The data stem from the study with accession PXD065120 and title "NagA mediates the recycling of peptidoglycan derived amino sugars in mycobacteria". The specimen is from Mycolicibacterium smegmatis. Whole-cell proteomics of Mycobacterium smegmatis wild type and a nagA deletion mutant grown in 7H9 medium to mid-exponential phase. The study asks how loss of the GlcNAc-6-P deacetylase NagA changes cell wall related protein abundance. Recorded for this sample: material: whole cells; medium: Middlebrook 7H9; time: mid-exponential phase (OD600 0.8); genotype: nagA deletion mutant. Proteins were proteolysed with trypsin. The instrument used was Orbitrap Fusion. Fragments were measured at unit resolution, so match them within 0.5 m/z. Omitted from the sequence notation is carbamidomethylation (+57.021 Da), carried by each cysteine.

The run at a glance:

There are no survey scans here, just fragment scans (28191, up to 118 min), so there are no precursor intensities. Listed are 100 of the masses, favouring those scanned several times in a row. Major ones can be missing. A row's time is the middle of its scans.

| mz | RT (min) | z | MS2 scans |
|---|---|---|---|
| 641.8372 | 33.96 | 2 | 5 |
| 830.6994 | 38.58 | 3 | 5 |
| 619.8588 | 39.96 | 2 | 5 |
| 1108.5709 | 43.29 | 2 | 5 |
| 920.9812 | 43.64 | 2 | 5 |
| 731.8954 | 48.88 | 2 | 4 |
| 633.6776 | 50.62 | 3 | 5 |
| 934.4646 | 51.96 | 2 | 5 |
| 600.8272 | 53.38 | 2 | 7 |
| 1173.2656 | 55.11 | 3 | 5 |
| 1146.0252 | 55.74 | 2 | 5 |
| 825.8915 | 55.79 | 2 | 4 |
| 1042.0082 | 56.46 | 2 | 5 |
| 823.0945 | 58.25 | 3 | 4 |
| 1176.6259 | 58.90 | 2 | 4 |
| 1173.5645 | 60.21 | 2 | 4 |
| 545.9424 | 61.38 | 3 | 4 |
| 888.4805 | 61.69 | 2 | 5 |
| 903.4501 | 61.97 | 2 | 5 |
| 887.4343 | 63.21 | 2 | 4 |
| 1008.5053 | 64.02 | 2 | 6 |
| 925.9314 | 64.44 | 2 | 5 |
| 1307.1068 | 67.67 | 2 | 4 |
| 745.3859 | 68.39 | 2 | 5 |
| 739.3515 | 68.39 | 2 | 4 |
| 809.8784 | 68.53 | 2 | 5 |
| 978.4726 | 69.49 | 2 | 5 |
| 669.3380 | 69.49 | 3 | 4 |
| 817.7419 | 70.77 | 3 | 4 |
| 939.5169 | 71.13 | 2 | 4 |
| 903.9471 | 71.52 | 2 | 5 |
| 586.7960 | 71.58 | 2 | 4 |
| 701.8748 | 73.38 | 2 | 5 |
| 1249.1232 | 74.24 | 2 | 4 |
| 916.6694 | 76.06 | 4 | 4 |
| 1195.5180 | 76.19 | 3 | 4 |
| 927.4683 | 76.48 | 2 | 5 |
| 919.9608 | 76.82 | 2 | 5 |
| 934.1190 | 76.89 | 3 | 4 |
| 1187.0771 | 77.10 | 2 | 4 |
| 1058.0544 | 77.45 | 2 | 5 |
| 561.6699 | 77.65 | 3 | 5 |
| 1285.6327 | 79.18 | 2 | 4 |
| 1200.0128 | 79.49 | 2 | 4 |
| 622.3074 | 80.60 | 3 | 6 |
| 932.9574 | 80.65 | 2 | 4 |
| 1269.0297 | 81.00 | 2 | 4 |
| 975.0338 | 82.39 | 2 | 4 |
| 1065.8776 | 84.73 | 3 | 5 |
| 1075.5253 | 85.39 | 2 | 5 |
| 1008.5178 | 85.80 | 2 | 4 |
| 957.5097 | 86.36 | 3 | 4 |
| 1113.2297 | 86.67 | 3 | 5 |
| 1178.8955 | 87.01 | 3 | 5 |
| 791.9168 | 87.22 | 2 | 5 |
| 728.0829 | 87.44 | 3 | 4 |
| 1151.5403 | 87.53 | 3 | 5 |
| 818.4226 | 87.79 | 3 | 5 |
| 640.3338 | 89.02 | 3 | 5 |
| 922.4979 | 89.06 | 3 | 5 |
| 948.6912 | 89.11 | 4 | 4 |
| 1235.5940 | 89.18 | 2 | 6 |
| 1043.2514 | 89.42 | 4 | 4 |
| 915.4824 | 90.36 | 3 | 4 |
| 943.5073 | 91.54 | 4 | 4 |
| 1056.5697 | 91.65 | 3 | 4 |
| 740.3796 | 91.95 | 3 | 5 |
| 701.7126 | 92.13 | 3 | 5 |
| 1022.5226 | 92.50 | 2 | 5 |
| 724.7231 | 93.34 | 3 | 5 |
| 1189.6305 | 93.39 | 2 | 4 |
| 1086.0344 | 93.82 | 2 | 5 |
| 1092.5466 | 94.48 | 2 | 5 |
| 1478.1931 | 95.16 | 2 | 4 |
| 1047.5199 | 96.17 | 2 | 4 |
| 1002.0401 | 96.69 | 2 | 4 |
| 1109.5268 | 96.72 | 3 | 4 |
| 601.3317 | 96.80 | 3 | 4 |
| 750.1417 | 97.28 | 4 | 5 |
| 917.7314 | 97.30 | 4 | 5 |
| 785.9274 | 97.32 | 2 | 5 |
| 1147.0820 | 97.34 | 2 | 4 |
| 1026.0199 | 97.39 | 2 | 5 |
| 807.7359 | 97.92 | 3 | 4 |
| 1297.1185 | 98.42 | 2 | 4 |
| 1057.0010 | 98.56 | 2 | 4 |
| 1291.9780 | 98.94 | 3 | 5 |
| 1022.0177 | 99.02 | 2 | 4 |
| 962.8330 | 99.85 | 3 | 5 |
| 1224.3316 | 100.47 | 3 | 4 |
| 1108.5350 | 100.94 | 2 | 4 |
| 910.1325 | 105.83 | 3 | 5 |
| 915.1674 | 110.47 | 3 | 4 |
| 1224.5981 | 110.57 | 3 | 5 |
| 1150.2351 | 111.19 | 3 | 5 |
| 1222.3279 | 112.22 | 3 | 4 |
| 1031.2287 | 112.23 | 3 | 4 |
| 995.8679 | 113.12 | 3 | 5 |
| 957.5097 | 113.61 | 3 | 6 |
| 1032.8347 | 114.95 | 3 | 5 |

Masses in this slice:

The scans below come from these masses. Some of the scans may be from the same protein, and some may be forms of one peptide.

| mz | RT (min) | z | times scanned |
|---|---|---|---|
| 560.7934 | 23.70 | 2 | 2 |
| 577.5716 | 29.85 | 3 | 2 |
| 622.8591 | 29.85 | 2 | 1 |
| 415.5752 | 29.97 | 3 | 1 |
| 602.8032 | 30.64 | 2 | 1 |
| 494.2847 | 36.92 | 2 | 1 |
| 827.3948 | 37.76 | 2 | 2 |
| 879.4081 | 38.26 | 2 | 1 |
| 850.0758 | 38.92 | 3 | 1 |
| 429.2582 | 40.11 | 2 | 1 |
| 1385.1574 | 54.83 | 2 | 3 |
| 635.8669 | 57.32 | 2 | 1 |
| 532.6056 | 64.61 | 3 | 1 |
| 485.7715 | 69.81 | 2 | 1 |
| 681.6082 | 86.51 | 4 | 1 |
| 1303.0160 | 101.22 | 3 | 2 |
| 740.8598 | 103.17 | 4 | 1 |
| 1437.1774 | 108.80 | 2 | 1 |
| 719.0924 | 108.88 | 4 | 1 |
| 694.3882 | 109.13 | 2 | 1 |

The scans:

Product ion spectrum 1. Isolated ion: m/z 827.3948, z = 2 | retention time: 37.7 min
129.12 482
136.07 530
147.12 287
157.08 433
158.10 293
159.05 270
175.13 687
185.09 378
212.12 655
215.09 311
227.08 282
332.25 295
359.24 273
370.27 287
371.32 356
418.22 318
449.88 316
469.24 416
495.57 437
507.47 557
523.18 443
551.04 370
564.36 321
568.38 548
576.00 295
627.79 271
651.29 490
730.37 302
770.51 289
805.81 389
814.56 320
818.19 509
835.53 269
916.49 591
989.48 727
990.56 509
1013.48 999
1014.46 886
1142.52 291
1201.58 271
Proposed peptide: ALM(ox)AM(ox)STGELAQAAEK [0.90]
From: Homoserine dehydrogenase (MSMEG_4957, A0R221)
Peak labels: y1 147.12, y4 418.22, y7 730.37, y9 916.49, b2 185.09, b3 332.25, y1-H2O 129.12, a2 157.08, precursor-H2O 2+ 818.19

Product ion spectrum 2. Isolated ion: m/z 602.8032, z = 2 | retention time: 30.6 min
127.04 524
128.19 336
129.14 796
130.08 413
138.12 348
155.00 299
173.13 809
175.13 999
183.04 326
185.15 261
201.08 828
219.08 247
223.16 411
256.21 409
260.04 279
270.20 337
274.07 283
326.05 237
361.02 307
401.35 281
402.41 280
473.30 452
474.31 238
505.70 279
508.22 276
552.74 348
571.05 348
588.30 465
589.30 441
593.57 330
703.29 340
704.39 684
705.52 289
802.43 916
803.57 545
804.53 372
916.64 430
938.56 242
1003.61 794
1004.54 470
Proposed peptide: LAAM(ox)AQDLAER [0.98]
From: Transcriptional regulator (MSMEG_3741, A0QYQ2)
Peak labels: y1 175.13, y7 802.43, b2 185.15, b3 256.21, precursor-H2O 2+ 593.57, y7 isotope 803.57

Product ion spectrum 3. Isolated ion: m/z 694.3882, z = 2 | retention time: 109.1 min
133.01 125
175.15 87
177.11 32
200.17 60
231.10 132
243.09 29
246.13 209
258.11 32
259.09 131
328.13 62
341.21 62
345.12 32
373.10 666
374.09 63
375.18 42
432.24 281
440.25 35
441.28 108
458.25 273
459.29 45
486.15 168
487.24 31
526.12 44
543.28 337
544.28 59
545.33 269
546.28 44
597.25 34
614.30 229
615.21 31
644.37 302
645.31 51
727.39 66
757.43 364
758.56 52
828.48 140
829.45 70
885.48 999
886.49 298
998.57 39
Proposed peptide: QFNIGALVIGEAR [0.99]
From: Cytosine deaminase (MSMEI_4569, I7GCP7)
Peak labels: y1 175.15, y2 246.13, y3 375.18, y4 432.24, y5 545.33, y6 644.37, y7 757.43, y8 828.48, y9 885.48, y10 998.57, b2-H2O 258.11, b2-NH3 259.09, b3-NH3 373.10, b4-NH3 486.15, b5-NH3 543.28, b6-NH3 614.30, b7-NH3 727.39, b3-NH3 isotope 374.09, b4-NH3 isotope 487.24, b5-NH3 isotope 544.28, y5 isotope 546.28, b6-NH3 isotope 615.21, y6 isotope 645.31, y7 isotope 758.56, y8 isotope 829.45, y9 isotope 886.49

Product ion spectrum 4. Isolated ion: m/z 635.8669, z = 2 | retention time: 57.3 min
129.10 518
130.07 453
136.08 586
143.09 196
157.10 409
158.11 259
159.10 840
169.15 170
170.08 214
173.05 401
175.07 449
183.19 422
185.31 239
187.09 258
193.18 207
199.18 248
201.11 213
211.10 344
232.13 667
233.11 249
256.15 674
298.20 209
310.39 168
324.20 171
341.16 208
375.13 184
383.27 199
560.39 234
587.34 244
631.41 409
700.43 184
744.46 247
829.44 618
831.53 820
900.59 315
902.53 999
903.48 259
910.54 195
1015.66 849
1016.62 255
Proposed peptide: AAILASIAFHTR [0.99]
From: Homoserine dehydrogenase (MSMEG_4957, A0R221)
Peak labels: y1 175.07, y4 560.39, y5 631.41, y6 744.46, y7 831.53, y8 902.53, y9 1015.66, b2 143.09, b3 256.15, y1-H2O 157.10, y8 isotope 903.48, y9 isotope 1016.62

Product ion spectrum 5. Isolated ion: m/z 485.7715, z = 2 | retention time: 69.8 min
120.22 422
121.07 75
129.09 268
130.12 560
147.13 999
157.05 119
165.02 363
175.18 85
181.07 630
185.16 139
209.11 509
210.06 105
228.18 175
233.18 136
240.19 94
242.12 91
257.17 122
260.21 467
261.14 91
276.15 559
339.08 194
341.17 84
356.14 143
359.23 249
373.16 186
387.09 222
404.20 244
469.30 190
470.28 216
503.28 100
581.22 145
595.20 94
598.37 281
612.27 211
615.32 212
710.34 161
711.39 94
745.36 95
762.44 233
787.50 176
Proposed peptide: (pyro)-QPFQQVIK [0.99]
From: Chaperone protein DnaK (dnaK, A0QQC8)
Peak labels: y1 147.13, y2 260.21, y3 359.23, y5 615.32, y6 762.44, b2 209.11, b3 356.14, b5 612.27, y1-H2O 129.09, y1-NH3 130.12, y2-H2O 242.12, y3-H2O 341.17, y4-NH3 470.28, y5-NH3 598.37, b3-NH3 339.08, b5-NH3 595.20, a2 181.07, immonium F 120.22

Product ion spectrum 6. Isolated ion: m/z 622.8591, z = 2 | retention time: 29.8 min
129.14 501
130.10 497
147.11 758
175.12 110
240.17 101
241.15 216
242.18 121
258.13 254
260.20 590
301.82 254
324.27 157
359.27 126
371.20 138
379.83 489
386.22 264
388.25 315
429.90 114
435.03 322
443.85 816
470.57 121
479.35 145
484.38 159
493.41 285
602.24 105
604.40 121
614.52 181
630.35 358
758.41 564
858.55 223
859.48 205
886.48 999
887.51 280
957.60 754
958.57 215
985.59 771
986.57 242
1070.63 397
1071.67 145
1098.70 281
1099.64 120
Against scan 5, the neutral mass is about 274.18 Da heavier. The peaks in common include scan 5's y1, y2 and y3. Shifted by that mass: scan 5's b3 to 630.35 (b5 here), b5 to 886.48 (b7 here).
Proposed peptide: TRQPFQQVIK [0.99]
From: Chaperone protein DnaK (dnaK, A0QQC8)
Peak labels: y1 147.11, y2 260.20, y3 359.27, y7 859.48, b2 258.13, b3 386.22, b5 630.35, b6 758.41, b6 2+ 379.83, b7 886.48, b7 2+ 443.85, b8 985.59, b8 2+ 493.41, b9 1098.70, y1-H2O 129.14, b2-H2O 240.17, b2-NH3 241.15, b7 isotope 887.51, b8 isotope 986.57, b9 isotope 1099.64

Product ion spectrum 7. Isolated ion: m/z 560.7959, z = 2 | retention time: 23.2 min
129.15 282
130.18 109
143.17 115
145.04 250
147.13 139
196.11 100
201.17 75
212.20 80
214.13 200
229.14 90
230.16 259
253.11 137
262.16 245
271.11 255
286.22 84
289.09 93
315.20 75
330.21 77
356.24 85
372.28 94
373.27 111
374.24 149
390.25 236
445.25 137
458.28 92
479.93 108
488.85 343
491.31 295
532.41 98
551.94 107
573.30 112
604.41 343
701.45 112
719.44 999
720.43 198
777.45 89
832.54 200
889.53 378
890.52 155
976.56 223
Proposed peptide: GSSGIDLTKDK [0.99]
From: Chaperone protein DnaK (dnaK, A0QQC8)
Peak labels: y1 147.13, y2 262.16, y3 390.25, y4 491.31, y5 604.41, y6 719.44, y7 832.54, y8 889.53, y8 2+ 445.25, y9 976.56, y9 2+ 488.85, y10 2+ 532.41, b2 145.04, b4 289.09, y1-H2O 129.15, y3-H2O 372.28, y3-NH3 373.27, y6-H2O 701.45, b3-H2O 214.13, b4-H2O 271.11, a5 374.24, precursor-H2O 2+ 551.94, y6 isotope 720.43, y8 isotope 890.52

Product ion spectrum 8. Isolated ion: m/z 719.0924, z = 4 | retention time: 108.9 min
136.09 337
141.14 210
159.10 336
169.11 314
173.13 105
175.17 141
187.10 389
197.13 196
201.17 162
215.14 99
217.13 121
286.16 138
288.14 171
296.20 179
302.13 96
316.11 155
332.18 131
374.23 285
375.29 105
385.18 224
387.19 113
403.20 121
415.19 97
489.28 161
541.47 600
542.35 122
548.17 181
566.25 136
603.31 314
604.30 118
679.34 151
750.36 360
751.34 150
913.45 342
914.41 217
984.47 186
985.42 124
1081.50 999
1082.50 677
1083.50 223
Proposed peptide: DAESYLGEDITDAVITVPAYFNDAQR [0.99]
From: Chaperone protein DnaK (dnaK, A0QQC8)
Peak labels: y1 175.17, y3 374.23, y4 489.28, y5 603.31, y5 2+ 302.13, y6 750.36, y7 913.45, y8 984.47, y9 1081.50, y9 2+ 541.47, b2 187.10, b3 316.11, b4 403.20, b5 566.25, b6 679.34, y2-NH3 286.16, b2-H2O 169.11, b4-H2O 385.18, b5-H2O 548.17, a2 159.10, a3 288.14, immonium Y 136.09, y5 isotope 604.30, y6 isotope 751.34, y7 isotope 914.41, y8 isotope 985.42, y9 isotope 1082.50

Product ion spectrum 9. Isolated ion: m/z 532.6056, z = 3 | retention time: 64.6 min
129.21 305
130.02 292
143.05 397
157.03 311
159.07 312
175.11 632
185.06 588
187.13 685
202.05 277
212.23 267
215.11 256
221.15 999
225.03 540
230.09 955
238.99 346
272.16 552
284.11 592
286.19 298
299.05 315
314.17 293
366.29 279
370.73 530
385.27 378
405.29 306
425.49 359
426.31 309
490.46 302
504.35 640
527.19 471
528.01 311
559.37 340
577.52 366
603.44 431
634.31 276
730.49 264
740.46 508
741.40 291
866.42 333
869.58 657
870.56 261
Proposed peptide: DNVDVAIEHVVTER [0.99]
From: D-threitol-binding protein (thpA, A0QYB5) (or a close relative)
Peak labels: y1 175.11, y3 405.29, y4 504.35, y5 603.44, y6 740.46, y7 869.58, y10 3+ 385.27, y11 2+ 634.31, b2 230.09, y2-H2O 286.19, b2-H2O 212.23, a2 202.05, y6 isotope 741.40, y7 isotope 870.56

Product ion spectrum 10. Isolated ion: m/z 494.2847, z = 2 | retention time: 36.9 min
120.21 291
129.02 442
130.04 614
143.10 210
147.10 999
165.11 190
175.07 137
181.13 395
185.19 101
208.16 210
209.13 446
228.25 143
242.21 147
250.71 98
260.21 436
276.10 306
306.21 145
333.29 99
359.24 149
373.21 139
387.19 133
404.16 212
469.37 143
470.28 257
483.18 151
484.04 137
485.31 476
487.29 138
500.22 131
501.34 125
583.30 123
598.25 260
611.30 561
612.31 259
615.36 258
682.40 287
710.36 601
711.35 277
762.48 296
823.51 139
Relative to scan 5, this peptide measures about 17.03 Da heavier. The peaks in common include that scan's y1, y2, y3, y5 and y6. Moved by the same mass: scan 5's b3 to 373.21.
Proposed peptide: QPFQQVIK [0.99]
From: Chaperone protein DnaK (dnaK, A0QQC8)
Peak labels: y1 147.10, y2 260.21, y3 359.24, y4 487.29, y5 615.36, y6 762.48, b3 373.21, y1-H2O 129.02, y1-NH3 130.04, y2-H2O 242.21, y4-NH3 470.28, b2-H2O 208.16, b2-NH3 209.13, b4-H2O 483.18, b5-H2O 611.30, b6-H2O 710.36, b7-H2O 823.51, precursor-H2O 2+ 485.31, immonium F 120.21

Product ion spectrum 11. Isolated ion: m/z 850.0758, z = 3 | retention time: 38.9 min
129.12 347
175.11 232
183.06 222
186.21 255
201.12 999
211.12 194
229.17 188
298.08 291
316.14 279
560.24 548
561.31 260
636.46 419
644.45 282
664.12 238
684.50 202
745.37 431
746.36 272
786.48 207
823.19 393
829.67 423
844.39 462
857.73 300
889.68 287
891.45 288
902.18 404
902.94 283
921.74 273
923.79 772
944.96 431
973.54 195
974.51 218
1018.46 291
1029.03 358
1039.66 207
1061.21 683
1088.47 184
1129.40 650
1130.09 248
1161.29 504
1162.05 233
Proposed peptide: EVSISEVRQEGM(ox)VDEVGKPCGAR [0.90]
From: Homoserine dehydrogenase (MSMEG_4957, A0R221)
Peak labels: y1 175.11, y5 560.24, y7 745.37, y8 844.39, y9 973.54, y10 1088.47, b2 229.17, b3 316.14, b2-H2O 211.12, b3-H2O 298.08, a2 201.12, y5 isotope 561.31, y7 isotope 746.36

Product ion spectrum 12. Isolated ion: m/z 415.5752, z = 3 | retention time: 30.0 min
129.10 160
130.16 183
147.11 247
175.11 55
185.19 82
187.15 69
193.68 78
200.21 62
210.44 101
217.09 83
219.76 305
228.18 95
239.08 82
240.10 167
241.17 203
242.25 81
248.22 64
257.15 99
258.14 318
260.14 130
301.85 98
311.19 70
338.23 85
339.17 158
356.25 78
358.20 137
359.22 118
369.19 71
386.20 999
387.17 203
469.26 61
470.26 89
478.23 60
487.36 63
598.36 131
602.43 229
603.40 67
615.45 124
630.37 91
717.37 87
Same neutral mass as scan 6, at another charge and at about the same time. Shared peaks include that scan's b2, b3, b5, y1, y2 and y3.
Proposed peptide: TRQPFQQVIK [0.99]
From: Chaperone protein DnaK (dnaK, A0QQC8)
Peak labels: y1 147.11, y2 260.14, y3 359.22, y4 487.36, y5 615.45, b2 258.14, b3 386.20, b3 2+ 193.68, b5 630.37, y1-H2O 129.10, y4-H2O 469.26, y4-NH3 470.26, y5-NH3 598.36, b2-H2O 240.10, b2-NH3 241.17, b3-NH3 369.19, a3 358.20, b3 isotope 387.17

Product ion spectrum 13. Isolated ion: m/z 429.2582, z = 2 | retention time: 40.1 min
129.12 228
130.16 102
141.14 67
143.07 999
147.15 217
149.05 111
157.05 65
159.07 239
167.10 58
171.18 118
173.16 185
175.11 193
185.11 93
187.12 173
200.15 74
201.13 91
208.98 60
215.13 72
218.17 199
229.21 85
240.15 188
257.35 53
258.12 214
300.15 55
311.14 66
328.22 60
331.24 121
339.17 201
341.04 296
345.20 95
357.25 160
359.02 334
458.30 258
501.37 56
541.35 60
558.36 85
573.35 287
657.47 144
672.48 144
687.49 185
Proposed peptide: GIEQVLAK [0.80]
From: D-threitol-binding protein (thpA, A0QYB5), if the peptide is right
Peak labels: y1 147.15, y2 218.17, y3 331.24, y5 558.36, y6 687.49, b2 171.18, b3 300.15, y1-H2O 129.12, y2-H2O 200.15, y2-NH3 201.13, y5-NH3 541.35, a2 143.07

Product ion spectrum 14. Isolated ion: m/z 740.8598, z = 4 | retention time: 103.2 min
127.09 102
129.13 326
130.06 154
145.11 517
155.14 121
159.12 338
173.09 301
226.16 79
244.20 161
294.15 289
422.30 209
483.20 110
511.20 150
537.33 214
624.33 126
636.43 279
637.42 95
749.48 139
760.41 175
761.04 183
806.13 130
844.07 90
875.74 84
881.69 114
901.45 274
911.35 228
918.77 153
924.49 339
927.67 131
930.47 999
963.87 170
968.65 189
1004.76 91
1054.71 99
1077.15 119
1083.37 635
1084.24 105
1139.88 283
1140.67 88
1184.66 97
Proposed peptide: ATSGDNHLGGDDWDDRIVTWLVDKFK [0.99]
From: Chaperone protein DnaK (dnaK, A0QQC8)
Peak labels: y2 294.15, y3 422.30, y4 537.33, y5 636.43, y6 749.48, y14 2+ 911.35, y15 2+ 968.65, y17 2+ 1054.71, y18 2+ 1083.37, y19 2+ 1139.88, y20 3+ 806.13, y21 3+ 844.07, y23 3+ 901.45, y24 3+ 930.47, y25 3+ 963.87, b2 173.09, y1-H2O 129.13, b2-H2O 155.14, a2 145.11, y12 2+ or y19 3+ 760.41, immonium W 159.12, y5 isotope 637.42

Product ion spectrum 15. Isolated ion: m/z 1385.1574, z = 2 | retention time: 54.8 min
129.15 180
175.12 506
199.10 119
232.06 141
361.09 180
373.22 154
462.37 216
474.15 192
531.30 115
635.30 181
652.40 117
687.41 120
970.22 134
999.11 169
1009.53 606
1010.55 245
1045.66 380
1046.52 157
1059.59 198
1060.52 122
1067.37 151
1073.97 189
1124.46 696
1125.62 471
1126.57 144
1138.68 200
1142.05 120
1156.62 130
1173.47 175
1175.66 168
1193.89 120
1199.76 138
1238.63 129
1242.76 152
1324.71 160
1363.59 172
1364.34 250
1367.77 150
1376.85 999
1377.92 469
Proposed peptide: RSETFTTADDNQPSVQIQVYQGER [0.90]
From: Chaperone protein DnaK (dnaK, A0QQC8)
Peak labels: y1 175.12, y3 361.09, y5 652.40, b3 373.22, b4 474.15, b9 1009.53, b10 1124.46, b11 1238.63, b19 2+ 1059.59, y5-NH3 635.30, a1 129.15, b9 isotope 1010.55, b10 isotope 1125.62

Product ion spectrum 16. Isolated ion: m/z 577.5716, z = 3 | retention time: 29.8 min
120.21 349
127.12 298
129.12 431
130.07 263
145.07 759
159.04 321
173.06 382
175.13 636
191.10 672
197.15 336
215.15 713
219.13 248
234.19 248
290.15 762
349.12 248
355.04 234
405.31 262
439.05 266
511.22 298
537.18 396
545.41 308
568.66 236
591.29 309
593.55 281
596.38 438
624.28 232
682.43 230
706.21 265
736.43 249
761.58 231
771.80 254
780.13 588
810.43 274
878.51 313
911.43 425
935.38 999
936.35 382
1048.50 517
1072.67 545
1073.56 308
Proposed peptide: ATSGDNHLGGDDWDDR [0.99]
From: Chaperone protein DnaK (dnaK, A0QQC8)
Peak labels: y1 175.13, y2 290.15, y3 405.31, y4 591.29, y5 706.21, y7 878.51, y8 935.38, y9 1048.50, y10 2+ 593.55, y13 2+ 736.43, y14 2+ 780.13, b2 173.06, a2 145.07, immonium W 159.04, y8 isotope 936.35

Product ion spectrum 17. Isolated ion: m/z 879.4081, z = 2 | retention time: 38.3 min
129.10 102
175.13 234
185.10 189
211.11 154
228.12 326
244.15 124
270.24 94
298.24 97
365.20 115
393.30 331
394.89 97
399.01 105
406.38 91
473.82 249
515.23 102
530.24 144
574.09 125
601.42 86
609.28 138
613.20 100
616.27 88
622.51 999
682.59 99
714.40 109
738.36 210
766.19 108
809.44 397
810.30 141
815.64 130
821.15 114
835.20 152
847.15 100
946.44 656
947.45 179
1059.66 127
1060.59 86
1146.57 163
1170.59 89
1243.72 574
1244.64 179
Proposed peptide: VQDGDPSIHAETDAFR [0.99]
From: Cytosine deaminase (MSMEI_4569, I7GCP7)
Peak labels: y1 175.13, y3 393.30, y5 609.28, y6 738.36, y7 809.44, y8 946.44, y8 2+ 473.82, y9 1059.66, y9 2+ 530.24, y10 1146.57, y10 2+ 574.09, y11 1243.72, y11 2+ 622.51, y14 2+ 766.19, b2 228.12, b5 515.23, b2-NH3 211.11, y7 isotope 810.30, y8 isotope 947.45, y9 isotope 1060.59, y11 isotope 1244.64

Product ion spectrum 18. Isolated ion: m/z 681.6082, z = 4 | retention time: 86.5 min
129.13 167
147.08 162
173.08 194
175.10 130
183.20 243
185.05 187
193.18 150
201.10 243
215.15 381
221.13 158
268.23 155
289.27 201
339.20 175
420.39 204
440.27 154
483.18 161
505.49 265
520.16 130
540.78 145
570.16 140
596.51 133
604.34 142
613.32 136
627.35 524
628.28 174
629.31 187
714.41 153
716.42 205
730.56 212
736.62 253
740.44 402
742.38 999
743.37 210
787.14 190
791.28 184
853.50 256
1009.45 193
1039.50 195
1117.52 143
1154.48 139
Proposed peptide: KGLSEGGIPIGAALFSADGELLGSGHNR [0.99]
From: Cytosine deaminase (MSMEI_4569, I7GCP7)
Peak labels: y1 175.10, y2 289.27, y4 483.18, y5 570.16, y6 627.35, y7 740.44, y8 853.50, y10 1039.50, y11 1154.48, y12 2+ 613.32, y14 2+ 730.56, y15 2+ 787.14, b7 629.31, b8 742.38, b9 2+ 420.39, b11 1009.45, b11 2+ 505.49, b12 2+ 540.78, a8 714.41, y6 isotope 628.28, b8 isotope 743.37

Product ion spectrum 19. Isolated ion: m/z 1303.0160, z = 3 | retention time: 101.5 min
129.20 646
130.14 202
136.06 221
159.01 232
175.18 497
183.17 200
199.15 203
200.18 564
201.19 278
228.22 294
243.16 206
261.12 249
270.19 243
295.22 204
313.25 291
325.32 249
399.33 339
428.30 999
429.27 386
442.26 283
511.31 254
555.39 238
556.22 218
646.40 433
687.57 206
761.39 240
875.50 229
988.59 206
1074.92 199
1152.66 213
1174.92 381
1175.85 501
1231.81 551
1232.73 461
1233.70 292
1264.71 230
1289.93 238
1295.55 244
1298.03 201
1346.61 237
Proposed peptide: AKIELSSSQSTSINLPYITVDADKNPLFLDEQLTR [0.90]
From: Chaperone protein DnaK (dnaK, A0QQC8)
Peak labels: y1 175.18, y5 646.40, y6 761.39, y8 2+ 511.31, y20 2+ 1174.92, b2 200.18, b3 313.25, b4 442.26, b5 555.39, b2-NH3 183.17, b3-H2O 295.22, immonium Y 136.06

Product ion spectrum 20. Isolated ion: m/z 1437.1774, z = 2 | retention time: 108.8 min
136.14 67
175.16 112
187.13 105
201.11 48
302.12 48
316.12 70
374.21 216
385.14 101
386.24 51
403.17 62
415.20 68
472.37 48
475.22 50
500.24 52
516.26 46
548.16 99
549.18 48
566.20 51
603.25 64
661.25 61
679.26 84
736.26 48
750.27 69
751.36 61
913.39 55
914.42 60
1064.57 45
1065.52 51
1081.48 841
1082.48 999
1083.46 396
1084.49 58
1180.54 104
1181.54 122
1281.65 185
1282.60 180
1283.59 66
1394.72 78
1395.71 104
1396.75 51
Same neutral mass as scan 8, at another charge and at about the same time. Shared peaks include scan 8's b5, b6, y1, y3, y5, y6, y7 and y9.
Proposed peptide: DAESYLGEDITDAVITVPAYFNDAQR [0.99]
From: Chaperone protein DnaK (dnaK, A0QQC8)
Peak labels: y1 175.16, y3 374.21, y5 603.25, y6 750.27, y7 913.39, y9 1081.48, y10 1180.54, y11 1281.65, y12 1394.72, b2 187.13, b3 316.12, b4 403.17, b5 566.20, b6 679.26, b7 736.26, y9-NH3 1064.57, b4-H2O 385.14, b5-H2O 548.16, b6-H2O 661.25, a10 1065.52, immonium Y 136.14, y11 isotope 1282.60

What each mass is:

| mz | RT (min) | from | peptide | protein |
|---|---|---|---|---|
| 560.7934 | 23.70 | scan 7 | GSSGIDLTKDK | dnaK |
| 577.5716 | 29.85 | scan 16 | ATSGDNHLGGDDWDDR | dnaK |
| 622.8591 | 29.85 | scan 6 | TRQPFQQVIK | dnaK |
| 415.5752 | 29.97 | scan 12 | TRQPFQQVIK | dnaK |
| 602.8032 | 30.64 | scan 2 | LAAM(ox)AQDLAER | Transcriptional regulator (A0QYQ2) |
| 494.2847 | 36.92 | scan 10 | QPFQQVIK | dnaK |
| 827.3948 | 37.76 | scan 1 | ALM(ox)AM(ox)STGELAQAAEK | Homoserine dehydrogenase (A0R221) |
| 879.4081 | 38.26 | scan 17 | VQDGDPSIHAETDAFR | Cytosine deaminase (I7GCP7) |
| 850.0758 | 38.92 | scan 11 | EVSISEVRQEGM(ox)VDEVGKPCGAR | Homoserine dehydrogenase (A0R221) |
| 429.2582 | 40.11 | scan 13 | GIEQVLAK (uncertain) | thpA, if the peptide is right |
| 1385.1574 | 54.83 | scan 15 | RSETFTTADDNQPSVQIQVYQGER | dnaK |
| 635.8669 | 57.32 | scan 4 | AAILASIAFHTR | Homoserine dehydrogenase (A0R221) |
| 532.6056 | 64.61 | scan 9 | DNVDVAIEHVVTER | thpA (or a close relative) |
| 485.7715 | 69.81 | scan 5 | (pyro)-QPFQQVIK | dnaK |
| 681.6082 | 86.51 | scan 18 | KGLSEGGIPIGAALFSADGELLGSGHNR | Cytosine deaminase (I7GCP7) |
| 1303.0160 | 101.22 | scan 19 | AKIELSSSQSTSINLPYITVDADKNPLFLDEQLTR | dnaK |
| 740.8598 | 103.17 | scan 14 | ATSGDNHLGGDDWDDRIVTWLVDKFK | dnaK |
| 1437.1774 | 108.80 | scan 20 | DAESYLGEDITDAVITVPAYFNDAQR | dnaK |
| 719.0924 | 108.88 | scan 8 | DAESYLGEDITDAVITVPAYFNDAQR | dnaK |
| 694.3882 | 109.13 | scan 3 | QFNIGALVIGEAR | Cytosine deaminase (I7GCP7) |

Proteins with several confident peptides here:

- Scans 1, 4 and 11: 3 peptides of Homoserine dehydrogenase (MSMEG_4957, A0R221). These scans cover residues 106-121, 206-217 and 377-399 of its 439 residues.
- Scans 3, 17 and 18: 3 peptides of Cytosine deaminase (MSMEI_4569, I7GCP7). These scans cover residues 24-51, 53-68 and 97-109 of its 154 residues.
- Scans 5, 6, 7, 8, 10, 12, 14, 15, 16, 19 and 20: 8 peptides of Chaperone protein DnaK (dnaK, A0QQC8). These scans cover residues 102-127, 192-228, 241-275, 289-298 and 396-419 of its 622 residues.